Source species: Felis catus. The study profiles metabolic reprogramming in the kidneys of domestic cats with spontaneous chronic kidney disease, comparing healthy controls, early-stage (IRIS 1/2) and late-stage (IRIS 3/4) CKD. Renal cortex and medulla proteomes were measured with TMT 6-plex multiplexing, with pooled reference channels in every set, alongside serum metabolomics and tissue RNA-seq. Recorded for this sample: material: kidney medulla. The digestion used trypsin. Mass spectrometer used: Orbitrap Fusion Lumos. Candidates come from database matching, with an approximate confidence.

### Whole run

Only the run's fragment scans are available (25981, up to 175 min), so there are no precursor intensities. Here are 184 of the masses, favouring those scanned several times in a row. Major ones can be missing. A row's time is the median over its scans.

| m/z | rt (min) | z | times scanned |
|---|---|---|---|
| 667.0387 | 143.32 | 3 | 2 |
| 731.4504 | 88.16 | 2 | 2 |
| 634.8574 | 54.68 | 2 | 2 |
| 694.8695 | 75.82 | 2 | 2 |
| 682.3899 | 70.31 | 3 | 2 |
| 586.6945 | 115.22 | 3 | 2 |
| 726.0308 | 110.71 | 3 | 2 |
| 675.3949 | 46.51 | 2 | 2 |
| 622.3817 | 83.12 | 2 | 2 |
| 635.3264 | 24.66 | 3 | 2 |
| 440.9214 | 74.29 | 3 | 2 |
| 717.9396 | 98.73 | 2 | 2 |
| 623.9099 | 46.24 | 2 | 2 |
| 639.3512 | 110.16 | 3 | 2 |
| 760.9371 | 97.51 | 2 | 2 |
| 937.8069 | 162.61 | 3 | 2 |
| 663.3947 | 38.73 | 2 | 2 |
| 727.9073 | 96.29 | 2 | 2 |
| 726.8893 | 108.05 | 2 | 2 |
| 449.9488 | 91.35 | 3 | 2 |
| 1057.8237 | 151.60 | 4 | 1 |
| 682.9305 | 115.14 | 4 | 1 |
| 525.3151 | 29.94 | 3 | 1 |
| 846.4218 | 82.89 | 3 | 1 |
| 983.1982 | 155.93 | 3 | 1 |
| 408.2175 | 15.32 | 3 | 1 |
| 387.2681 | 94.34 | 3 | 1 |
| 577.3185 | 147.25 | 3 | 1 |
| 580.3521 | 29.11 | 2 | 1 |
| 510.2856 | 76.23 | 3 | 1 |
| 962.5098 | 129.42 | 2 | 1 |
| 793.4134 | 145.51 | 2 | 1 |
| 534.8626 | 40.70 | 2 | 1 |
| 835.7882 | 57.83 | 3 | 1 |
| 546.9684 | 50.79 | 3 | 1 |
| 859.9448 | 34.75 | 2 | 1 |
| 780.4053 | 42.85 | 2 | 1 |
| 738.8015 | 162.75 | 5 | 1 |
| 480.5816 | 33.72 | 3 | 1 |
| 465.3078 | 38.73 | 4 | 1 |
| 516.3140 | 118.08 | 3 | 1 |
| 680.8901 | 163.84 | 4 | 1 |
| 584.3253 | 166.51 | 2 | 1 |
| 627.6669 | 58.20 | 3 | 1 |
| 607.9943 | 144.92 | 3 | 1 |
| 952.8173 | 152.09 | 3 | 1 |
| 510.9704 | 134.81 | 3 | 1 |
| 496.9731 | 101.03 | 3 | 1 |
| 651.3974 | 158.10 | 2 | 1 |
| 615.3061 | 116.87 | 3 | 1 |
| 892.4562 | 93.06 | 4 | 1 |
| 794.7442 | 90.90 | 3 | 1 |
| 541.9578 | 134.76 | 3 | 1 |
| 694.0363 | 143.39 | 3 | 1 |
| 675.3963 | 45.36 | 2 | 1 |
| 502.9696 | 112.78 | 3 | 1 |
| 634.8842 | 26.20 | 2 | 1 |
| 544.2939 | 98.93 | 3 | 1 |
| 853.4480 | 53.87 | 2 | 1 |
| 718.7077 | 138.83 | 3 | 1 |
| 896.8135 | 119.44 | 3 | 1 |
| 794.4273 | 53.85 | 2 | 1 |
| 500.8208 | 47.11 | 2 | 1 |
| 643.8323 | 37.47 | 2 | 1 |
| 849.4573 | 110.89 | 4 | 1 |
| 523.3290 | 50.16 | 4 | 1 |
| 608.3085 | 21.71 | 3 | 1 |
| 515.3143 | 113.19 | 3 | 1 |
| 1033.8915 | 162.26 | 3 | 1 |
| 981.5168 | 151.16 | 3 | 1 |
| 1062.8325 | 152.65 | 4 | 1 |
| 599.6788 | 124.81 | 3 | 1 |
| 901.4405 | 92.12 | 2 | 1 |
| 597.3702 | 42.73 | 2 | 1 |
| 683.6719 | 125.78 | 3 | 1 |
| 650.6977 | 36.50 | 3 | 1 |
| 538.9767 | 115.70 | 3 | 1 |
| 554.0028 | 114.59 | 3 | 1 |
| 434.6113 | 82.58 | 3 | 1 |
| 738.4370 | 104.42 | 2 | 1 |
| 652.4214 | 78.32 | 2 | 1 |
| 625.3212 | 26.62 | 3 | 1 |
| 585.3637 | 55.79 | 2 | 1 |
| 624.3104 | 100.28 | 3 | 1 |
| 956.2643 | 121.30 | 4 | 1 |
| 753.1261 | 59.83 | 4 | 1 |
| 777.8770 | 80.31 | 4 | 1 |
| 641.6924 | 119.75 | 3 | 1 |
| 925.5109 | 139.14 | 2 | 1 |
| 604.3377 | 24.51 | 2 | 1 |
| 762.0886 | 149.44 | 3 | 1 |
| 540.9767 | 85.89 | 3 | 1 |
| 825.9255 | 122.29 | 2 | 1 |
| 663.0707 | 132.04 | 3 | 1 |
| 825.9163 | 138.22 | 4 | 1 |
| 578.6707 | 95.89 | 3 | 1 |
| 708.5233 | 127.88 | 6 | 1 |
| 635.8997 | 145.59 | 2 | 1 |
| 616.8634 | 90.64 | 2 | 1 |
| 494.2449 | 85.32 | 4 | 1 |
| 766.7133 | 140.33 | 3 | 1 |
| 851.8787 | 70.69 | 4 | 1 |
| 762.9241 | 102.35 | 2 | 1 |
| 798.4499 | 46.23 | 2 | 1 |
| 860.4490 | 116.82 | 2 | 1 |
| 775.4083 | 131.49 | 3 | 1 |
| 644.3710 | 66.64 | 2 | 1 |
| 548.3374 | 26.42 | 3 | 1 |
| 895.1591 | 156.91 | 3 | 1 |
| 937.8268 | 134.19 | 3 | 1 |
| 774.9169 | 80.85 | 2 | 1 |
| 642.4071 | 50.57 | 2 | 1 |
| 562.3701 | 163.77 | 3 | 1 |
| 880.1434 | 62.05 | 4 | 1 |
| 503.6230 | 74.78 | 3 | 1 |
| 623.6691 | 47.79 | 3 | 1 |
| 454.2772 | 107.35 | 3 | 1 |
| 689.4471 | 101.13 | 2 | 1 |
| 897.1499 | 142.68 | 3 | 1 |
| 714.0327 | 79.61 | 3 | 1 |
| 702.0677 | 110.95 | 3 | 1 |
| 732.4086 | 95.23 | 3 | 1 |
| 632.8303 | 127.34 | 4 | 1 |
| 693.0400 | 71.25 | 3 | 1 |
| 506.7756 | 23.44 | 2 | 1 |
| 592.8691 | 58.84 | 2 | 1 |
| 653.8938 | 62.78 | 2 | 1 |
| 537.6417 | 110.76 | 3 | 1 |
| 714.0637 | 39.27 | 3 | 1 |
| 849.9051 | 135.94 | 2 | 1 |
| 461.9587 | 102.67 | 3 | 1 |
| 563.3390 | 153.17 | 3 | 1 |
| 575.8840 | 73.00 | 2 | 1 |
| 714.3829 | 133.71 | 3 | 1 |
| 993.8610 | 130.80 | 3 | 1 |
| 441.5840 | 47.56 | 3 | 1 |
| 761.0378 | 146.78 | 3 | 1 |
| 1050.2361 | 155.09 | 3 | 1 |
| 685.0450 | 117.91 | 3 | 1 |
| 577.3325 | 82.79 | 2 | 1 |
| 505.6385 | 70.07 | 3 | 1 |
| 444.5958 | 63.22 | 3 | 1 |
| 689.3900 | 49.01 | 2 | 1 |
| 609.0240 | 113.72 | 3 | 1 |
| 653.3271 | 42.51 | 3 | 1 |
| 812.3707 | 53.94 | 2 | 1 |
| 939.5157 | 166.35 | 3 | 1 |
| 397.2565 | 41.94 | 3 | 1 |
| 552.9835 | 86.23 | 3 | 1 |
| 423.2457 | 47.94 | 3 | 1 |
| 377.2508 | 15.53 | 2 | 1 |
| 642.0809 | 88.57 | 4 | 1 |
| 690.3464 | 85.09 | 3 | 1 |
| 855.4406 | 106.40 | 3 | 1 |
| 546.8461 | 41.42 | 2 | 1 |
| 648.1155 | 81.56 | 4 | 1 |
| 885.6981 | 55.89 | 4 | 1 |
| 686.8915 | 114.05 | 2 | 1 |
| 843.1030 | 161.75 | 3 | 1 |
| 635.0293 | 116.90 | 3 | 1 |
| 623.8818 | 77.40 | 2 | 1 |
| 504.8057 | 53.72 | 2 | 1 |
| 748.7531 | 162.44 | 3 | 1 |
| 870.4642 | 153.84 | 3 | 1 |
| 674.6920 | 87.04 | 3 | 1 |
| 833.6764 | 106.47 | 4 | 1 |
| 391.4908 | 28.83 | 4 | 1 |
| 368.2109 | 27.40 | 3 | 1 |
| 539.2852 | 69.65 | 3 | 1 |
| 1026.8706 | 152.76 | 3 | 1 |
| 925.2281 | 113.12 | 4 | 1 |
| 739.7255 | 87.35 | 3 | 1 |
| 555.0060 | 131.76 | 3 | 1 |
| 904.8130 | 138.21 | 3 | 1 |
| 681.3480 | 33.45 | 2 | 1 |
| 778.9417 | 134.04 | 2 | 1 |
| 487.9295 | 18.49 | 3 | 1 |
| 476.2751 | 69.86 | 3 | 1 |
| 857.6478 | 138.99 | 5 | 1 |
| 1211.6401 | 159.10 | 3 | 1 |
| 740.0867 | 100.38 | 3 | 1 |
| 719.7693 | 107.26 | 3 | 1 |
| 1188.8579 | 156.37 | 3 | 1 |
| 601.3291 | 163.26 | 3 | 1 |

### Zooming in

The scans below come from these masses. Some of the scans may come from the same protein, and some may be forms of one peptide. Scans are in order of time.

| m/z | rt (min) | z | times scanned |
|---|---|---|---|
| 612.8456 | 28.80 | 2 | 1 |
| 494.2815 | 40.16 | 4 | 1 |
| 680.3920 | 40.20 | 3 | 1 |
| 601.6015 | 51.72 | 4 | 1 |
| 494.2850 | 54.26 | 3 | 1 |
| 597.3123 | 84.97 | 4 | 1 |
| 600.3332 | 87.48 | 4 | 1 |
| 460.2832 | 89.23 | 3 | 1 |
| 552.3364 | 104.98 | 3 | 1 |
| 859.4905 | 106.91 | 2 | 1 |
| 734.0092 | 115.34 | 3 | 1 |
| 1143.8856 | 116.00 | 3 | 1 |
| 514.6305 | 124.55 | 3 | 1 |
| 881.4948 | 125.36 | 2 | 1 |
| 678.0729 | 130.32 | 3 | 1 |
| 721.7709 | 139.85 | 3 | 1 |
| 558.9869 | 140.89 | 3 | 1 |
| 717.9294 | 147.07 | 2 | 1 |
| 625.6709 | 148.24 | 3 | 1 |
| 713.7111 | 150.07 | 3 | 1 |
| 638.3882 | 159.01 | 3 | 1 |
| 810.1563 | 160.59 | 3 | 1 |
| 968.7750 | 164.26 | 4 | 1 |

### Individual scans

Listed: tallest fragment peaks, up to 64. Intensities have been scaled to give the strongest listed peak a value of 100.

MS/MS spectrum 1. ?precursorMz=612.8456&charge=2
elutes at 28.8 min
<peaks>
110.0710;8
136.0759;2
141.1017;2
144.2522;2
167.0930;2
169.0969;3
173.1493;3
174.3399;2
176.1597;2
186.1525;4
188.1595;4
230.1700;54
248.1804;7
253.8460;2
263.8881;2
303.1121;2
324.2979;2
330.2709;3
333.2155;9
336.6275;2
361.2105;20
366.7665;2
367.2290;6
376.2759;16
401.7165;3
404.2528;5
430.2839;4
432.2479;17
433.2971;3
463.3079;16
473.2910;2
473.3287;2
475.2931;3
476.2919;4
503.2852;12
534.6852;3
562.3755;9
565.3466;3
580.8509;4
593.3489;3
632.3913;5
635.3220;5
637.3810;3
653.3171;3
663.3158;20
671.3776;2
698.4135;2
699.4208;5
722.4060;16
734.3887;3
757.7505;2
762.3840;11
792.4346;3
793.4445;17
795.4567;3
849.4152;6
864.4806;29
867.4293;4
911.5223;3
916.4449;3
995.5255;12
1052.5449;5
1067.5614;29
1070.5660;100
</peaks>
Annotation: none made
Rank 1: no reliable match

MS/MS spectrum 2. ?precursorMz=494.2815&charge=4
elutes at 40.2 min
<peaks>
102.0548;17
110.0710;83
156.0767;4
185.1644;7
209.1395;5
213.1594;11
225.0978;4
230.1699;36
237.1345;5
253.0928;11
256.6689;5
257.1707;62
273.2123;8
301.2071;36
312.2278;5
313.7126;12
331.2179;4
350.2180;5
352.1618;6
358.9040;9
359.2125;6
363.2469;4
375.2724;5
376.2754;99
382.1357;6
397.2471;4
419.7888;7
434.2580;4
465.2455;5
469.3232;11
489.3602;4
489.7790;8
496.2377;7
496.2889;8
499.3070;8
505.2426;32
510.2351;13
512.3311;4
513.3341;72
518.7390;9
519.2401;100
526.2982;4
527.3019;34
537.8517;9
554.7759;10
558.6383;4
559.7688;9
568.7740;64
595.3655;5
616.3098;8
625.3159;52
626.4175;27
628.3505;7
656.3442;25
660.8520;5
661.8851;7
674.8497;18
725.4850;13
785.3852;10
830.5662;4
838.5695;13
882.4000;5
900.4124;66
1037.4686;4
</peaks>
Annotation: immonium E (102.0548) | immonium H (110.0710) | internal VL-CO (185.1644) | internal HV-CO (209.1395) | internal VL (213.1594) | internal DH-CO (225.0978) | whole tag (230.1699) | internal HV (237.1345) | internal DH (253.0928) | y2++ (257.1707) | a1 (273.2123) | b1 (301.2071) | internal VLV (312.2278) | y3++ (313.7126) | internal HVL (350.2180) | internal DHV (352.1618) | y7+++ (358.9040) | y4++ (363.2469) | y1 (376.2754) | internal EDH (382.1357) | y8+++ (397.2471) | y5++ (419.7888) | internal DHVL (465.2455) | y6++ (469.3232) | p-H2O++++ (489.7790) | a3 (499.3070) | b7-H2O++ (510.2351) | y2 (513.3341) | b7++ (519.2401) | b3 (527.3019) | y7++ (537.8517) | y12+++ (558.6383) | b8-H2O++ (559.7688) | b8++ (568.7740) | y8++ (595.3655) | b9-H2O++ (616.3098) | b9++ (625.3159) | y3 (626.4175) | a4 (628.3505) | b4 (656.3442) | b10++ (674.8497) | y4 (725.4850) | b5 (785.3852) | y5 (838.5695) | b6-H2O (882.4000) | b6 (900.4124) | b7 (1037.4686)
Rank 1: [+229.1629]-APEEEDHVLVLHK[+229.1629] - very high, 99%

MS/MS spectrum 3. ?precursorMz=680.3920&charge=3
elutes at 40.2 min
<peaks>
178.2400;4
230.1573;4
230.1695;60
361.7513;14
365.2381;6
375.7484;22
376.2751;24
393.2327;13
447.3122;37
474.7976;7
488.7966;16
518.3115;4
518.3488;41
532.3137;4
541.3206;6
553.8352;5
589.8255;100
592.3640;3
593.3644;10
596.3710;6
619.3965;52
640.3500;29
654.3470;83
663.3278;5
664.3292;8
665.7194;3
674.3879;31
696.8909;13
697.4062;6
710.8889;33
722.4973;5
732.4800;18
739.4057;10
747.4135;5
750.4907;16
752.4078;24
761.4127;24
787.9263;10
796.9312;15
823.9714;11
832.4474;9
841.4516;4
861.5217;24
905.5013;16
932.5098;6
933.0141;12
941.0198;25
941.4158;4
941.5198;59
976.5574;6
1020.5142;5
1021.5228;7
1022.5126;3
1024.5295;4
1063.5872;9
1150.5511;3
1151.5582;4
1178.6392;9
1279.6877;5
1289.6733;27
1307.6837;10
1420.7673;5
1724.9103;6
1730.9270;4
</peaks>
Annotation: whole tag (230.1695) | a1 (365.2381) | b2++ (375.7484) | y1 (376.2751) | b1 (393.2327) | y2 (447.3122) | b4++ (488.7966) | y3 (518.3488) | b5++ (532.3137) | b6++ (589.8255) | y4 (619.3965) | b7++ (654.3470) | p-H2O+++ (674.3879) | b8++ (710.8889) | a2 (722.4973) | y5 (732.4800) | b2 (750.4907) | b9-H2O++ (752.4078) | b9++ (761.4127) | b10-H2O++ (787.9263) | b10++ (796.9312) | y11++ (823.9714) | b11++ (832.4474) | y6 (861.5217) | y7 (976.5574) | y8 (1063.5872) | b6 (1178.6392) | a7 (1279.6877) | y10 (1289.6733) | b7 (1307.6837) | b8 (1420.7673)
Rank 1: [+229.1629]-YK[+229.1629]PESDELTAAK[+229.1629] - very high, 99%

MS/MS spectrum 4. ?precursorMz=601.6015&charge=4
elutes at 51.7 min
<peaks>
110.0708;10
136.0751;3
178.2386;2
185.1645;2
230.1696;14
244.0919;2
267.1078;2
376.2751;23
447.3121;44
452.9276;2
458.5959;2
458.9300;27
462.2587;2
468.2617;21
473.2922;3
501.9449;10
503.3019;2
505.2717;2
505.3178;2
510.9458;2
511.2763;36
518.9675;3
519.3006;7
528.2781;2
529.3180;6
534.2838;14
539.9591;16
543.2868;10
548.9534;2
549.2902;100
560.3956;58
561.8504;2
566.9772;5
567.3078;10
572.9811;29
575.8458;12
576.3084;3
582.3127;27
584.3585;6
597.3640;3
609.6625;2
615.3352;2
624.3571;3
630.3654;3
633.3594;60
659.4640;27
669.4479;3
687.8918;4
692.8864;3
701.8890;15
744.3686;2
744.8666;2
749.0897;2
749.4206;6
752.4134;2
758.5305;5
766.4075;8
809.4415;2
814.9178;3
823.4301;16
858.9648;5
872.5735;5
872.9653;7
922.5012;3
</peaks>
Annotation: immonium H (110.0708) | immonium Y (136.0751) | whole tag (230.1696) | internal EN (244.0919) | internal HE (267.1078) | y1 (376.2751) | y2 (447.3121) | b8+++ (468.2617) | internal K[+229.1629]D (473.2922) | b9+++ (511.2763) | b3 (529.3180) | b10+++ (549.2902) | y3 (560.3956) | b6++ (575.8458) | b11+++ (582.3127) | b12+++ (615.3352) | b7-H2O++ (624.3571) | b4 (630.3654) | b7++ (633.3594) | y4 (659.4640) | b8-H2O++ (692.8864) | b8++ (701.8890) | y5 (758.5305) | b9++ (766.4075) | b10-NH3++ (814.9178) | b10++ (823.4301) | y6 (872.5735) | b11++ (872.9653) | b12++ (922.5012)
Rank 1: [+229.1629]-LGETYK[+229.1629]DHENVVIAK[+229.1629] - very high, 99%

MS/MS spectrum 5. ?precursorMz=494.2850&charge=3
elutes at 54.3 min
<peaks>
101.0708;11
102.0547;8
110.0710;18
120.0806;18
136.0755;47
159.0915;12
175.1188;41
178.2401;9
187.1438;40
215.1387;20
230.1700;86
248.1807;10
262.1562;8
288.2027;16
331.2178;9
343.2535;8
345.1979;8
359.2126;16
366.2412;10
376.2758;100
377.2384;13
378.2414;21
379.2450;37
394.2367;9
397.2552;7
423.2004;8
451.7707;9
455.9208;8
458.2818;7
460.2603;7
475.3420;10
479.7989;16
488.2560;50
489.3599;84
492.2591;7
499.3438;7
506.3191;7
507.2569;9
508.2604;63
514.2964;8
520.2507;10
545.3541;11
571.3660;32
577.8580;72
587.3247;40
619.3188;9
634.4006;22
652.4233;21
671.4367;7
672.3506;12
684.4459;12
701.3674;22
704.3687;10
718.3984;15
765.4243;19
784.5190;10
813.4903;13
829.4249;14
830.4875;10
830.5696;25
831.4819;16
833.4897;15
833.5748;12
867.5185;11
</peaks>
Annotation: immonium Q (101.0708) | immonium E (102.0547) | immonium Y (136.0755) | whole tag (230.1700) | a1 (331.2178) | b1 (359.2126) | y1 (376.2758) | a2 (460.2603) | b2 (488.2560) | y2 (489.3599) | b3 (587.3247) | y3 (652.4233) | b4 (701.3674) | b5 (829.4249)
Rank 1: [+229.1629]-EEVNQYLK[+229.1629] - very high, 99%

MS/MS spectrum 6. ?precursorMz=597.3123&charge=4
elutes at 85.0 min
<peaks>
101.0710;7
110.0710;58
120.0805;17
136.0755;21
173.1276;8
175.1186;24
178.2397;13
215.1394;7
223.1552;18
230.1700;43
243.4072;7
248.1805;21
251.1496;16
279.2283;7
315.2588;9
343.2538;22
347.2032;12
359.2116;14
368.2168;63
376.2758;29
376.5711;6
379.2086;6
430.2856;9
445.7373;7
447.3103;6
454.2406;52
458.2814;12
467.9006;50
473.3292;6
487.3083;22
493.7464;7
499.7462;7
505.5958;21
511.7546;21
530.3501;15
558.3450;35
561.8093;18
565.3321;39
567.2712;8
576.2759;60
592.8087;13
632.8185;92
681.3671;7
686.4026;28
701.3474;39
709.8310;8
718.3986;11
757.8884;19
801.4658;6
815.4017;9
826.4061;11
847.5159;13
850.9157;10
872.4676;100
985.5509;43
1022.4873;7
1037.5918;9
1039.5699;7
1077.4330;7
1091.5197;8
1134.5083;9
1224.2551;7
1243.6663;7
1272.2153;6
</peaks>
Annotation: immonium Q (101.0710) | immonium H (110.0710) | immonium F (120.0805) | y1 (175.1186) | internal LH-CO (223.1552) | whole tag (230.1700) | internal LH (251.1496) | a1 (315.2588) | b1 (343.2538) | y6-H2O++ (359.2116) | y6++ (368.2168) | y3 (379.2086) | b2 (430.2856) | y8++ (454.2406) | y12+++ (467.9006) | b3 (487.3083) | y13+++ (505.5958) | y9++ (511.7546) | a4 (530.3501) | b4 (558.3450) | b9++ (561.8093) | y10-H2O++ (567.2712) | y10++ (576.2759) | p-H2O++++ (592.8087) | y11++ (632.8185) | b5 (686.4026) | y12++ (701.3474) | y6-NH3 (718.3986) | y13++ (757.8884) | y14++ (815.4017) | b14++ (826.4061) | y15++ (850.9157) | b7 (872.4676) | b8 (985.5509) | y10-NH3 (1134.5083)
Rank 1: [+229.1629]-LSGAQADLHIEDGDSIRFGR - very high, 99%

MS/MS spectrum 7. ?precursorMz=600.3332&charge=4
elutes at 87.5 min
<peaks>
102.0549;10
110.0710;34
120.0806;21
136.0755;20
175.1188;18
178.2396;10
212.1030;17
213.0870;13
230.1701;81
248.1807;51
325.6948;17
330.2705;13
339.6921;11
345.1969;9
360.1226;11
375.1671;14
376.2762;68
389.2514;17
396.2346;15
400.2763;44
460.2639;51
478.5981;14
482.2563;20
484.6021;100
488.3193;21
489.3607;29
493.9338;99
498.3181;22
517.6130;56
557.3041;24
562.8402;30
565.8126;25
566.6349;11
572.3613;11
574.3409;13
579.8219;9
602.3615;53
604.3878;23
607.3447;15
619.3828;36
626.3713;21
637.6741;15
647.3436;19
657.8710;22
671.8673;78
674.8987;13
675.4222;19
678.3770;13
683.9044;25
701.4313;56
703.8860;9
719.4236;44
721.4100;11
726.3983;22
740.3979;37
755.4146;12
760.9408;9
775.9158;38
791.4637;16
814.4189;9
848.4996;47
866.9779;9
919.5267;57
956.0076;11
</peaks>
Annotation: immonium E (102.0549) | immonium H (110.0710) | immonium Y (136.0755) | whole tag (230.1701) | b4++ (339.6921) | b1 (345.1969) | internal PNY (375.1671) | y1 (376.2762) | b5++ (396.2346) | b6++ (460.2639) | b2 (482.2563) | y2 (489.3607) | b8-NH3++ (557.3041) | b8++ (565.8126) | y3 (604.3878) | b9++ (647.3436) | y4 (675.4222) | b4 (678.3770) | b10++ (703.8860) | y11++ (740.3979) | b5 (791.4637) | b6 (919.5267)
Rank 1: [+229.1629]-DHPVIQPNYLSTEADIK[+229.1629] - very high, 99%

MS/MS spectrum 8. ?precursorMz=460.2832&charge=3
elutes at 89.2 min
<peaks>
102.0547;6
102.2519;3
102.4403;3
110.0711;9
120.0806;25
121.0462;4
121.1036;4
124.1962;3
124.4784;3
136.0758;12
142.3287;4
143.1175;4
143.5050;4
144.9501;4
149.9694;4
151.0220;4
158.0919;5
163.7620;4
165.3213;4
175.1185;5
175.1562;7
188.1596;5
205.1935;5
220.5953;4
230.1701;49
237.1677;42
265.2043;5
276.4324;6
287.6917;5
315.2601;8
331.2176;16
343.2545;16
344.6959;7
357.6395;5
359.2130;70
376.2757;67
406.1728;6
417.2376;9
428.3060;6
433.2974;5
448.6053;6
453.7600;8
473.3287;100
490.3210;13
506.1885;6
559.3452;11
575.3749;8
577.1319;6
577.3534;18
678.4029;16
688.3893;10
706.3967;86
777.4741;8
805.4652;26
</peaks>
Annotation: immonium E (102.0547) | immonium F (120.0806) | whole tag (230.1701) | y2++ (237.1677) | y3++ (287.6917) | a1 (315.2601) | b1 (343.2545) | y1 (376.2757) | y2 (473.3287) | b2 (490.3210) | b3-H2O (559.3452) | b3 (577.3534) | a4 (678.4029) | b4-H2O (688.3893) | b4 (706.3967) | a5 (777.4741) | b5 (805.4652)
Rank 1: [+229.1629]-IFSEVTPK[+229.1629] - very high, 99%

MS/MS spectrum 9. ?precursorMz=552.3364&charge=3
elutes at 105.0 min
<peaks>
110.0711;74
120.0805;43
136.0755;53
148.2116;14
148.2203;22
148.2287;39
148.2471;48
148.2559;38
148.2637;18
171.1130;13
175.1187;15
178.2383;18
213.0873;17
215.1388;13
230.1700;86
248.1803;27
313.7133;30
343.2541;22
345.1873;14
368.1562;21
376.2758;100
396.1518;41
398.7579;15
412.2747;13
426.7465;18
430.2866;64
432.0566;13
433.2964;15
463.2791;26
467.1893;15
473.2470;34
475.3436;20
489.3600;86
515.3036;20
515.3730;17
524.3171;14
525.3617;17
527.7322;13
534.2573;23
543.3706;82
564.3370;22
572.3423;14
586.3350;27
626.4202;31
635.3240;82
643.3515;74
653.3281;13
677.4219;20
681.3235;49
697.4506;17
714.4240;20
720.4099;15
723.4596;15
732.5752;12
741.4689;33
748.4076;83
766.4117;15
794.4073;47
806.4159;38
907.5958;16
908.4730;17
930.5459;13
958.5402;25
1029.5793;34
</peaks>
Annotation: immonium H (110.0711) | immonium F (120.0805) | whole tag (230.1700) | y3++ (313.7133) | y1 (376.2758) | y2 (489.3600) | y3 (626.4202) | b3 (635.3240) | y4 (697.4506) | a4 (720.4099) | b4 (748.4076) | y6 (907.5958) | a6 (930.5459) | b6 (958.5402) | b7 (1029.5793)
Rank 1: [+229.1629]-FEEIPIAHIK[+229.1629] - very high, 99%

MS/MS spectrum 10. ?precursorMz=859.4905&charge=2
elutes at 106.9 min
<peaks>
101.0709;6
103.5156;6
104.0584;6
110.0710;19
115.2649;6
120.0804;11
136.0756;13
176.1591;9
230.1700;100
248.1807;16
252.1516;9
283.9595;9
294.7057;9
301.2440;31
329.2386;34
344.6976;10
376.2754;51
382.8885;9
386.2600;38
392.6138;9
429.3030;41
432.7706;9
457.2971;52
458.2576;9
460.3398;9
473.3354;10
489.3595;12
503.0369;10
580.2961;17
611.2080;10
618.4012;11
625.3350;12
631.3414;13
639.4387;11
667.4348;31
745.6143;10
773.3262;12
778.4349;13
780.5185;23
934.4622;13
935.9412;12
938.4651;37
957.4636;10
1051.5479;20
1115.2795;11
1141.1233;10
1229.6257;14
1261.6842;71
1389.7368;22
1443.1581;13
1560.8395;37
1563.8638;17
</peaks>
Annotation: whole tag (230.1700) | a1 (301.2440) | b1 (329.2386) | y1 (376.2754) | b2 (386.2600) | a3 (429.3030) | b3 (457.2971) | y2 (489.3595) | y3 (618.4012) | y8++ (631.3414) | a5 (639.4387) | b5 (667.4348) | y4 (778.4349) | b6 (780.5185) | y5 (938.4651) | y6 (1051.5479) | b9 (1229.6257) | y8 (1261.6842) | y10 (1389.7368)
Rank 1: [+229.1629]-VGAPLIC[+57.0215]C[+57.0215]EIK[+229.1629] - very high, 99%

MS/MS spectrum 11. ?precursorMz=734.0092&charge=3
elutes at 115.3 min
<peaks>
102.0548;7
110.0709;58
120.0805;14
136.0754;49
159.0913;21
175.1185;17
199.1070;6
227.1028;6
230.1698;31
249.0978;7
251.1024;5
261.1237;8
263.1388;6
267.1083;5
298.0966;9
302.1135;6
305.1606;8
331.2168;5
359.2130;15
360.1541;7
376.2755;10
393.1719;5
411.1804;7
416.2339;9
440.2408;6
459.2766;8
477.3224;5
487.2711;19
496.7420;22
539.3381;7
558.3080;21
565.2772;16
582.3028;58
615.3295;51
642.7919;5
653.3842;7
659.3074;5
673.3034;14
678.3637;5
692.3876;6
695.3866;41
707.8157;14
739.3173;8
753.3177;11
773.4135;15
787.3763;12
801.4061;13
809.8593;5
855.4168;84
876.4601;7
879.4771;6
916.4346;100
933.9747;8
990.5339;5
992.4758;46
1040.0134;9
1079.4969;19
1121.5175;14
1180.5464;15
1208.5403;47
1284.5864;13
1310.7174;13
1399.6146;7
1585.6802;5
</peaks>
Annotation: immonium E (102.0548) | immonium H (110.0709) | immonium F (120.0805) | immonium Y (136.0754) | immonium W (159.0913) | y1 (175.1185) | whole tag (230.1698) | internal EH-H2O (249.0978) | internal PY (261.1237) | internal EH (267.1083) | internal HC[+57.0215] (298.0966) | internal WD (302.1135) | y2-NH3 (305.1606) | a1 (331.2168) | b1 (359.2130) | internal HC[+57.0215]L (411.1804) | b2 (416.2339) | a3 (459.2766) | b3 (487.2711) | y7++ (496.7420) | b4 (558.3080) | y4-NH3 (565.2772) | y4 (582.3028) | b5 (615.3295) | y9++ (642.7919) | b10++ (673.3034) | y5-NH3 (678.3637) | y5 (695.3866) | b11++ (753.3177) | a6 (773.4135) | b6 (801.4061) | b12++ (809.8593) | y6 (855.4168) | b7 (916.4346) | y7 (992.4758) | b8 (1079.4969) | y8 (1121.5175) | a9 (1180.5464) | b9 (1208.5403) | y9 (1284.5864) | y10 (1399.6146) | y11 (1585.6802)
Rank 1: [+229.1629]-EGAAGWDYEHC[+57.0215]LPYFR - very high, 99%

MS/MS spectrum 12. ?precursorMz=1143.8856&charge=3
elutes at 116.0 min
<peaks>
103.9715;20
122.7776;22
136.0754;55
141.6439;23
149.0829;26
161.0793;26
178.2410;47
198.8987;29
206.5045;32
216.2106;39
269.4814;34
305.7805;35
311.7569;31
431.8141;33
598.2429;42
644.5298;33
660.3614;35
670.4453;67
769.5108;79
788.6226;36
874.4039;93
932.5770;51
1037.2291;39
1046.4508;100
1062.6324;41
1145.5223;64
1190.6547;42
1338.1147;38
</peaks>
Annotation: immonium Y (136.0754) | b9++ (660.3614) | b4 (670.4453) | b5 (769.5108) | y7 (874.4039) | b6 (932.5770) | y9 (1046.4508) | y10 (1145.5223) | b8 (1190.6547)
Rank 1: AIK[+229.1629]QVYEEEYGSSLEDDVVGDTSGYYQR - high, 90%

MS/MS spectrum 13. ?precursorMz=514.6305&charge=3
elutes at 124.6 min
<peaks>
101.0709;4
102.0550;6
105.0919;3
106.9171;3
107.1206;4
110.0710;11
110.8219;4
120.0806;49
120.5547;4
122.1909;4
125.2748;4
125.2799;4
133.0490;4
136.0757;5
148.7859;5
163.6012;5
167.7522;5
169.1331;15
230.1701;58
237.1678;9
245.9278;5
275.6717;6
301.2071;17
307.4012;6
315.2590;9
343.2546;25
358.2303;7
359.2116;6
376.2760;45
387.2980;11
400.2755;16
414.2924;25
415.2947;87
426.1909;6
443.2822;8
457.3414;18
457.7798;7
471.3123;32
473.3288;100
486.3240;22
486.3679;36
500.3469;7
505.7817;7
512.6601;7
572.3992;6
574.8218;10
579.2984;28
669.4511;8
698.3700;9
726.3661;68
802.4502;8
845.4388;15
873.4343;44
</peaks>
Annotation: immonium E (102.0550) | immonium F (120.0806) | immonium Y (136.0757) | whole tag (230.1701) | y2++ (237.1678) | y1 (376.2760) | y2 (473.3288) | y3 (572.3992) | b3 (579.2984) | y4 (669.4511) | a4 (698.3700) | b4 (726.3661) | a5 (845.4388) | b5 (873.4343)
Rank 1: [+229.1629]-YGEFFPVPK[+229.1629] - very high, 99%

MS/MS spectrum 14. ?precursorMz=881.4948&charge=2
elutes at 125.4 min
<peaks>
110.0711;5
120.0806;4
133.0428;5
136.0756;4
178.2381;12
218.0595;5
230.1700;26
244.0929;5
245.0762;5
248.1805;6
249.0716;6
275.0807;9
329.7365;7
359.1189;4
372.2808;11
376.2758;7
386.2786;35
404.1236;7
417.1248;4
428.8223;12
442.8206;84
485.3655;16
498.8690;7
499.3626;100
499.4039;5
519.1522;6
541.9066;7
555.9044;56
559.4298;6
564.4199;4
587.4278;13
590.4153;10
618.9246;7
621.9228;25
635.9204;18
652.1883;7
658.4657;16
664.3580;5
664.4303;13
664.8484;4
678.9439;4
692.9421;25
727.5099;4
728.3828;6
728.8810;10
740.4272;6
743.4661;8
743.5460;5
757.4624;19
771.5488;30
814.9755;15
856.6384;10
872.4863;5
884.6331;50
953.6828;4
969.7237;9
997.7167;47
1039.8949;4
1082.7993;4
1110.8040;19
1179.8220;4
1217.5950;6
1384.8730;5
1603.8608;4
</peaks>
Annotation: immonium C(cam) (133.0428) | internal C[+57.0215]G (218.0595) | whole tag (230.1700) | internal GGE (244.0929) | internal ED (245.0762) | y2 (249.0716) | internal C[+57.0215]GG (275.0807) | internal GGED (359.1189) | internal C[+57.0215]GGE (404.1236) | y4-H2O (417.1248) | b6++ (555.9044) | a1 (559.4298) | b1 (587.4278) | b7++ (635.9204) | y6 (652.1883) | b2 (658.4657) | b8++ (664.4303) | b9++ (692.9421) | b10++ (757.4624) | b3 (771.5488) | b11++ (814.9755) | a4 (856.6384) | p-H2O++ (872.4863) | b4 (884.6331) | a5 (969.7237) | b5 (997.7167) | a6 (1082.7993) | b6 (1110.8040) | b9 (1384.8730)
Rank 1: [+229.1629]-K[+229.1629]ALLLLC[+57.0215]GGEDD - very high, 99%

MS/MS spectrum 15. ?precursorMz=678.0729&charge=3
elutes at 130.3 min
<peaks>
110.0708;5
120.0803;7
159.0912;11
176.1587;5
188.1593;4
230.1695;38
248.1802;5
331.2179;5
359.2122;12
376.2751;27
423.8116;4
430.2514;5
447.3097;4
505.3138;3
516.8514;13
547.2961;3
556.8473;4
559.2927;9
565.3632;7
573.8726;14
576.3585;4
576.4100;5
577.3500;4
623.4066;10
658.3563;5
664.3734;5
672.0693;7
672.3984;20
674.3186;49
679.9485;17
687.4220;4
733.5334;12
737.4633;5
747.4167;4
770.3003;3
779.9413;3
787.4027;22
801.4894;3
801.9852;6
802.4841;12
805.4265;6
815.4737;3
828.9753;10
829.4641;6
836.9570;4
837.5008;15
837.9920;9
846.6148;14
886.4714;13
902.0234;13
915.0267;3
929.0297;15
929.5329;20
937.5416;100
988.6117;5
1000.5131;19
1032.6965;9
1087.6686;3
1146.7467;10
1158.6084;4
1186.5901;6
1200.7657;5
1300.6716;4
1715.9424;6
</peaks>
Annotation: immonium W (159.0912) | whole tag (230.1695) | a1 (331.2179) | b1 (359.2122) | y1 (376.2751) | y3++ (423.8116) | b2 (430.2514) | y4++ (516.8514) | b3 (559.2927) | y5-NH3++ (565.3632) | y5++ (573.8726) | y6++ (623.4066) | p-H2O+++ (672.0693) | p-NH3+++ (672.3984) | b4 (674.3186) | y7++ (679.9485) | y2 (733.5334) | y8++ (737.4633) | b5 (787.4027) | y9++ (801.9852) | y9++ 13C (802.4841) | b10++ (828.9753) | y10++ (837.5008) | y3 (846.6148) | b6 (886.4714) | b7 (1000.5131) | y4 (1032.6965) | y5 (1146.7467) | b8 (1186.5901)
Rank 1: [+229.1629]-EAEDIVNWLK[+229.1629]K[+229.1629] - very high, 99%

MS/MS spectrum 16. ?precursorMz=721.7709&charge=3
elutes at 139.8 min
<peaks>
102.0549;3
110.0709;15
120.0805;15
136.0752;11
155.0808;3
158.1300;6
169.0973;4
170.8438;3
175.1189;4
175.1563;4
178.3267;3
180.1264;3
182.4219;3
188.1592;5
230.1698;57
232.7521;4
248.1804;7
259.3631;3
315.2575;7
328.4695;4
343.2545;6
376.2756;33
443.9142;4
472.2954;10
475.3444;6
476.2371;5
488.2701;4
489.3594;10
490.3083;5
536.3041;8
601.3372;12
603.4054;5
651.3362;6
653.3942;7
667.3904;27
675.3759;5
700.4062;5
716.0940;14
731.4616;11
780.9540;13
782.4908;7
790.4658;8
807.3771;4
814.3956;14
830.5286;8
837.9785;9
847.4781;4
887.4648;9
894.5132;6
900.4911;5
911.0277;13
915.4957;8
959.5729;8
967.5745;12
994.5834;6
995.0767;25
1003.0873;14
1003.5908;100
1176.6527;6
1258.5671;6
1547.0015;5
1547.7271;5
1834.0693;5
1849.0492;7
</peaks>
Annotation: immonium E (102.0549) | immonium F (120.0805) | y1-NH3++ (180.1264) | whole tag (230.1698) | a1 (315.2575) | b1 (343.2545) | y1 (376.2756) | b2 (472.2954) | y2 (489.3594) | b3 (601.3372) | y3 (603.4054) | b7++ (667.3904) | b4 (700.4062) | p-NH3+++ (716.0940) | y4 (731.4616) | b9++ (780.9540) | y5 (830.5286) | b10++ (837.9785) | b5 (847.4781) | b11++ (894.5132) | y11++ (911.0277) | y6 (959.5729)
Rank 1: [+229.1629]-IEEVFK[+229.1629]EVQNLK[+229.1629] - very high, 99%

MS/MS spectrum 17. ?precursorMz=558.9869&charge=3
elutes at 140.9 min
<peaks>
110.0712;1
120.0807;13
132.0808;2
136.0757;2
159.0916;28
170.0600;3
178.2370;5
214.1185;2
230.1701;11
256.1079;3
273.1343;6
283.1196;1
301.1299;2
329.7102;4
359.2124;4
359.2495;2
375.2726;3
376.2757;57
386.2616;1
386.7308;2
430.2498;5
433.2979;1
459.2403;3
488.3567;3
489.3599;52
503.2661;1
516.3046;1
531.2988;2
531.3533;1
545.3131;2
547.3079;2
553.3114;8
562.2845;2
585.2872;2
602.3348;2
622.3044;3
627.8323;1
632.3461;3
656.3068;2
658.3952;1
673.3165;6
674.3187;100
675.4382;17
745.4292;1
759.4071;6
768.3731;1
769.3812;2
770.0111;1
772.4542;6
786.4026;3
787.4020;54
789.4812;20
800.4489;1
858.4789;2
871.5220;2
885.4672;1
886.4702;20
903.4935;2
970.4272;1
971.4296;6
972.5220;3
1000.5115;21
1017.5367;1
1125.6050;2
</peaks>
Compared with scan 15, this peptide measures about 357.26 Da lighter. Recurring here: scan 15's b1, b2, b4, b5, b6, b7 and y1. Moved by the same mass: that scan's y3 to 489.3599 (y2 here), y4 to 675.4382 (y3 here), y5 to 789.4812 (y4 here).
Annotation: immonium W (159.0916) | internal VN (214.1185) | whole tag (230.1701) | internal NW-CO (273.1343) | internal NW (301.1299) | y3-NH3++ (329.7102) | b1 (359.2124) | y1-NH3 (359.2495) | y1 (376.2757) | y4-NH3++ (386.7308) | b2 (430.2498) | y2 (489.3599) | a3 (531.2988) | p-NH3+++ (553.3114) | b4-H2O (656.3068) | b4 (674.3187) | y3 (675.4382) | a5 (759.4071) | y4-NH3 (772.4542) | b5 (787.4020) | y4 (789.4812) | a6 (858.4789) | y5-NH3 (871.5220) | b6 (886.4702) | a7 (972.5220) | b7 (1000.5115)
Rank 1: [+229.1629]-EAEDIVNWLK[+229.1629] - very high, 99%

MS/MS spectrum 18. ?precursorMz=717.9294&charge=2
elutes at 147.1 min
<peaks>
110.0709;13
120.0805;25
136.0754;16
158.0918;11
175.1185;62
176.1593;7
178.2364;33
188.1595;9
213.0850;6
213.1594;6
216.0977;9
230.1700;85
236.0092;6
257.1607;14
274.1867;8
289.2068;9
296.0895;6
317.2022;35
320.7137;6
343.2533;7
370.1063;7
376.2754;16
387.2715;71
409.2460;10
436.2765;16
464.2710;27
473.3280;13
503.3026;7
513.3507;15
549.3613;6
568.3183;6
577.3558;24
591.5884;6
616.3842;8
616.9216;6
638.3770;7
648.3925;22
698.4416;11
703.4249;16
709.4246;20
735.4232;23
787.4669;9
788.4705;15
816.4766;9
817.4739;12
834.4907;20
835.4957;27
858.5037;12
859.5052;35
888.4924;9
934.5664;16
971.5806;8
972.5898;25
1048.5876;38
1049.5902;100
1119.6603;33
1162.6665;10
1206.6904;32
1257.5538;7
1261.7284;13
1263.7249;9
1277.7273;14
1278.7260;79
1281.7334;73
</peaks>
Annotation: immonium F (120.0805) | y1-NH3 (158.0918) | y1 (175.1185) | whole tag (230.1700) | y2-NH3 (257.1607) | y2 (274.1867) | a1 (289.2068) | b1 (317.2022) | y3 (387.2715) | a2 (436.2765) | b2 (464.2710) | a3 (549.3613) | b3 (577.3558) | b4 (648.3925) | b5 (735.4232) | y7 (787.4669) | b6-H2O (816.4766) | b6 (834.4907) | y8 (858.5037) | y9 (971.5806) | b8 (1048.5876)
Rank 1: [+229.1629]-SFLASVVDIVR - very high, 99%

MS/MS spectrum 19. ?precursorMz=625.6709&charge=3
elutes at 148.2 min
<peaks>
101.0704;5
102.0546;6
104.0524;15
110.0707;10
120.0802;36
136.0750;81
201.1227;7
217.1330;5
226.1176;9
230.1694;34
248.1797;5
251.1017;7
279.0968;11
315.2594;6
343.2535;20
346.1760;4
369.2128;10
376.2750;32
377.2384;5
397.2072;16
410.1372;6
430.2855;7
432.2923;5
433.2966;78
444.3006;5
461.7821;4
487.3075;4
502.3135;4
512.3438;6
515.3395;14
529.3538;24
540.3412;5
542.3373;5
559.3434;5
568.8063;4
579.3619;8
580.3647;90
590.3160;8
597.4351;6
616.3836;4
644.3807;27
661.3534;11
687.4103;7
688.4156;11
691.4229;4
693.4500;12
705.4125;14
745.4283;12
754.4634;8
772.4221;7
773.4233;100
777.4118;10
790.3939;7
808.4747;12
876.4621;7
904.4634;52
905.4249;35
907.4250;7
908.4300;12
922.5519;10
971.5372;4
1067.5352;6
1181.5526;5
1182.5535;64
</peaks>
Annotation: immonium E (102.0546) | immonium M (104.0524) | immonium F (120.0802) | immonium Y (136.0750) | whole tag (230.1694) | internal YD-CO (251.1017) | internal YD (279.0968) | a1 (315.2594) | b1 (343.2535) | y1 (376.2750) | internal MYD (410.1372) | y2 (433.2966) | b2 (444.3006) | b3 (515.3395) | y3 (580.3647) | a4 (616.3836) | b4 (644.3807) | y4 (693.4500) | a5 (745.4283) | b5 (773.4233) | y5 (808.4747) | b6 (904.4634) | y6 (971.5372) | b7 (1067.5352) | b8 (1182.5535)
Rank 1: [+229.1629]-ITAEEMYDIFGK[+229.1629] - very high, 99%

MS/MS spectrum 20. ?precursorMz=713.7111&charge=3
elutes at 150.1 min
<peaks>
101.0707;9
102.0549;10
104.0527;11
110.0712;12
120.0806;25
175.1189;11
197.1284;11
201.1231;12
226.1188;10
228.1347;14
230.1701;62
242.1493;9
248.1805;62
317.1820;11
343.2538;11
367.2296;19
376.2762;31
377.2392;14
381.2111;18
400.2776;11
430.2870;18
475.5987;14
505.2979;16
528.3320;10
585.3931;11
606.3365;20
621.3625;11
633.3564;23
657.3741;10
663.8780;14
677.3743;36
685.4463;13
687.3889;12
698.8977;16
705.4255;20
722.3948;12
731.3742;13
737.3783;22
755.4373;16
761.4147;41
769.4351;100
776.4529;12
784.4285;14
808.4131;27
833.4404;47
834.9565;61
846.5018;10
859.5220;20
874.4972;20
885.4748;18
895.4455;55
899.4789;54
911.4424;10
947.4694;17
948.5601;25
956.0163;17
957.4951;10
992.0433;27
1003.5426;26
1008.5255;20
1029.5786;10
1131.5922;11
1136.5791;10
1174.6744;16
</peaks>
Annotation: immonium Q (101.0707) | immonium E (102.0549) | immonium M (104.0527) | immonium F (120.0806) | y1 (175.1189) | whole tag (230.1701) | b1 (377.2392) | b2 (505.2979) | y5 (606.3365) | b3 (633.3564) | y6 (737.3783) | b4 (761.4147) | y7 (808.4131) | a5 (846.5018) | b5 (874.4972) | y8 (895.4455) | b6 (1003.5426) | y9 (1008.5255) | b7 (1131.5922) | y10 (1136.5791)
Rank 1: [+229.1629]-FQQQLEQLSAMGFLNR - very high, 99%

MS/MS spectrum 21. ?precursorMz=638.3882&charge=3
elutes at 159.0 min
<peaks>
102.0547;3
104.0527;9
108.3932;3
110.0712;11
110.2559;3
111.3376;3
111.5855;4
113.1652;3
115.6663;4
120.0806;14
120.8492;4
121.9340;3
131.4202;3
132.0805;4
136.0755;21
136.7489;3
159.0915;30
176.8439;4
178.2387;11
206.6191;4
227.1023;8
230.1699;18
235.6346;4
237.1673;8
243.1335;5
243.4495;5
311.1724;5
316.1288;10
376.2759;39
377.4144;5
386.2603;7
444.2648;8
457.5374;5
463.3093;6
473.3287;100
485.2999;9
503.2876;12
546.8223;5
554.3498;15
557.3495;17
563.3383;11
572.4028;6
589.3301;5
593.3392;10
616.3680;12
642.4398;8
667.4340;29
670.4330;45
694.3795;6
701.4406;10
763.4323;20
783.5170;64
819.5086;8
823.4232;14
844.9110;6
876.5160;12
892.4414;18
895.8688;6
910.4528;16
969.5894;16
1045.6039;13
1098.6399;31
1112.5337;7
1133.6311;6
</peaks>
Annotation: immonium E (102.0547) | immonium W (159.0915) | whole tag (230.1699) | y2++ (237.1673) | internal EI (243.1335) | internal WE (316.1288) | y1 (376.2759) | b2 (444.2648) | y2 (473.3287) | b3 (557.3495) | y3 (572.4028) | a4 (642.4398) | b4 (670.4330) | y4 (701.4406) | b5 (783.5170) | b6 (969.5894) | b7 (1098.6399)
Rank 1: [+229.1629]-VDLIIWEIEVPK[+229.1629] isolated at M+1 - very high, 99%

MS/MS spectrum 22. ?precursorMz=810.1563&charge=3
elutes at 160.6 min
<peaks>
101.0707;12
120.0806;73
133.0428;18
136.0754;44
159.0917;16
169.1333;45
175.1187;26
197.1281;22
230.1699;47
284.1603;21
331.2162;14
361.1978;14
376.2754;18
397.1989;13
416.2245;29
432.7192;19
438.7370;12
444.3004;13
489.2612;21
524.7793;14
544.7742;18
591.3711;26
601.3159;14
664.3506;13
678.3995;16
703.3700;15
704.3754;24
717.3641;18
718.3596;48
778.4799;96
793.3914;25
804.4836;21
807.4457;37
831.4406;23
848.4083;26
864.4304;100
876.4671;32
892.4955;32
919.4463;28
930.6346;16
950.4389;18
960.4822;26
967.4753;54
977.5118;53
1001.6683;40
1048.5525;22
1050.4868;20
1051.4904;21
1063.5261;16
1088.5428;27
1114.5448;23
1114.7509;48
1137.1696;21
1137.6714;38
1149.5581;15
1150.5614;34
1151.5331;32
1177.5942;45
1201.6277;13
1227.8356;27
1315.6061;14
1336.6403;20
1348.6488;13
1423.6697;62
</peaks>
Annotation: immonium Q (101.0707) | y1 (175.1187) | whole tag (230.1699) | a1 (331.2162) | b5 (718.3596) | p-NH3+++ (804.4836) | b6 (831.4406) | y6 (930.6346) | b7 (960.4822) | y7 (1001.6683) | b8 (1088.5428) | y8 (1114.7509) | b9 (1201.6277) | y9 (1227.8356)
Rank 1: [+229.1629]-ETSGNLEQLLLAVVK[+229.1629]SIR - very high, 98%
Likely also present: [+229.1629]-TIFSEC[+57.0215]FYTMAMNELWR [z=3] - y2 (361.1978) | b2 (444.3004) | b3 (591.3711) | b4 (678.3995) | y5 (717.3641) | b5 (807.4457) | y6 (848.4083) | y7 (919.4463) | b6 (967.4753) | y8 (1050.4868) | b7 (1114.5448) | y9 (1151.5331)

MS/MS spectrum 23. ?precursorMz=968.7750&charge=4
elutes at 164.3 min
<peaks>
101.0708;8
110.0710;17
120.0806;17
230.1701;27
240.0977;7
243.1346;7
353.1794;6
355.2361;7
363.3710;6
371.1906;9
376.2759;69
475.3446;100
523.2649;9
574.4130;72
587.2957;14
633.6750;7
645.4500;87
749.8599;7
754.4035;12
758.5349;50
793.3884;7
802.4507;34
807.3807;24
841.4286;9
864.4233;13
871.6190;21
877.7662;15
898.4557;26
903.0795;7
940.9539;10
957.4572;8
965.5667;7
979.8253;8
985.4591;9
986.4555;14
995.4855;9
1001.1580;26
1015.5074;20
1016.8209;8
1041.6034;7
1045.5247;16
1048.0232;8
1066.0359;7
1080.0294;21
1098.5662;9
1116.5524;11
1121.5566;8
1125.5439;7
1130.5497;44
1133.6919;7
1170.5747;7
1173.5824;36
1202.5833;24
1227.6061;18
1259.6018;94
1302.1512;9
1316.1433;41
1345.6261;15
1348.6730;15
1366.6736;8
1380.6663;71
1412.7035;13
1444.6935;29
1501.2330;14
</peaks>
Annotation: immonium Q (101.0708) | immonium F (120.0806) | whole tag (230.1701) | internal IE (243.1346) | internal QIE-H2O (353.1794) | internal QLL (355.2361) | internal QIE (371.1906) | y1 (376.2759) | y2 (475.3446) | y3 (574.4130) | y4 (645.4500) | b4 (754.4035) | y5 (758.5349) | b5 (841.4286) | y6 (871.6190) | b6 (898.4557) | b15++ (1015.5074) | b7 (1045.5247) | b16++ (1080.0294) | b17-H2O++ (1121.5566) | b17++ (1130.5497) | b8 (1173.5824) | b19++ (1202.5833) | b20++ (1259.6018) | b21++ (1316.1433) | b22++ (1380.6663) | b23++ (1444.6935) | b24++ (1501.2330)
Rank 1: [+229.1629]-YM[+15.9949]TISGFQIEETIDRETSGNLEQLLLAVVK[+229.1629] - very high, 99%

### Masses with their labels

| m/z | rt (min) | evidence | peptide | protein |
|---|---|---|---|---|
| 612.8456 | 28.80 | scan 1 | no label | - |
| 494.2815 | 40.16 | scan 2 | [+229.1629]-APEEEDHVLVLHK[+229.1629] | P4HB |
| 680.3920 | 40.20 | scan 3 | [+229.1629]-YK[+229.1629]PESDELTAAK[+229.1629] | P4HB |
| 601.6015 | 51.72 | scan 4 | [+229.1629]-LGETYK[+229.1629]DHENVVIAK[+229.1629] | P4HB |
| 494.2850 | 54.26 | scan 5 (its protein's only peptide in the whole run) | [+229.1629]-EEVNQYLK[+229.1629] | PTRHD1 (rests on one peptide) |
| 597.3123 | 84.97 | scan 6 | [+229.1629]-LSGAQADLHIEDGDSIRFGR | ETHE1 |
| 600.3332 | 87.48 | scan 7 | [+229.1629]-DHPVIQPNYLSTEADIK[+229.1629] | CHDH |
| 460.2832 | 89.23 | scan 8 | [+229.1629]-IFSEVTPK[+229.1629] | SIRT2 |
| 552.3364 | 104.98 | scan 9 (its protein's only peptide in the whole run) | [+229.1629]-FEEIPIAHIK[+229.1629] | MRPS11 (rests on one peptide) |
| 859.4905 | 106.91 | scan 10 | [+229.1629]-VGAPLIC[+57.0215]C[+57.0215]EIK[+229.1629] | ACSL4 |
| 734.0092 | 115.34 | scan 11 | [+229.1629]-EGAAGWDYEHC[+57.0215]LPYFR | CHDH |
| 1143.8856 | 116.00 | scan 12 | AIK[+229.1629]QVYEEEYGSSLEDDVVGDTSGYYQR | ANXA5 |
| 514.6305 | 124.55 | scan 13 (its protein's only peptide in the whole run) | [+229.1629]-YGEFFPVPK[+229.1629] | WARS2 (rests on one peptide) |
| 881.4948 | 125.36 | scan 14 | [+229.1629]-K[+229.1629]ALLLLC[+57.0215]GGEDD | ANXA5 |
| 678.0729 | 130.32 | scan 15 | [+229.1629]-EAEDIVNWLK[+229.1629]K[+229.1629] | P4HB |
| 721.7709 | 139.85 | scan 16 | [+229.1629]-IEEVFK[+229.1629]EVQNLK[+229.1629] | FGL2 |
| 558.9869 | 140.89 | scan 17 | [+229.1629]-EAEDIVNWLK[+229.1629] | P4HB |
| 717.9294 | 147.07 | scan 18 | [+229.1629]-SFLASVVDIVR | PDXK |
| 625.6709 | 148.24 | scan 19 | [+229.1629]-ITAEEMYDIFGK[+229.1629] | SF3B6 |
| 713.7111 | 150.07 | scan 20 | [+229.1629]-FQQQLEQLSAMGFLNR | UBQLN1 |
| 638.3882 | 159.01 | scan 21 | [+229.1629]-VDLIIWEIEVPK[+229.1629] isolated at M+1 | GARRE1 |
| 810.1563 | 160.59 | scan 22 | [+229.1629]-ETSGNLEQLLLAVVK[+229.1629]SIR | ANXA5 |
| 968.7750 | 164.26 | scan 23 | [+229.1629]-YM[+15.9949]TISGFQIEETIDRETSGNLEQLLLAVVK[+229.1629] | ANXA5 |

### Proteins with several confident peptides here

- Scans 2, 3, 4, 15 and 17: 5 peptides of Protein disulfide-isomerase (P4HB, A0ABI7YP54). These scans cover residues 21-33, 123-133, 329-340 and 412-426 of its 510 residues.
- Scans 7 and 11: 2 peptides of Choline dehydrogenase (CHDH, A0ABI7ZAN6). These scans cover residues 183-198 and 474-490 of its 624 residues.
- Scans 12, 14, 22 and 23: 4 peptides of Annexin (ANXA5, A0ABI7XV86). These scans cover residues 126-153, 215-247 and 312-323 of its 323 residues.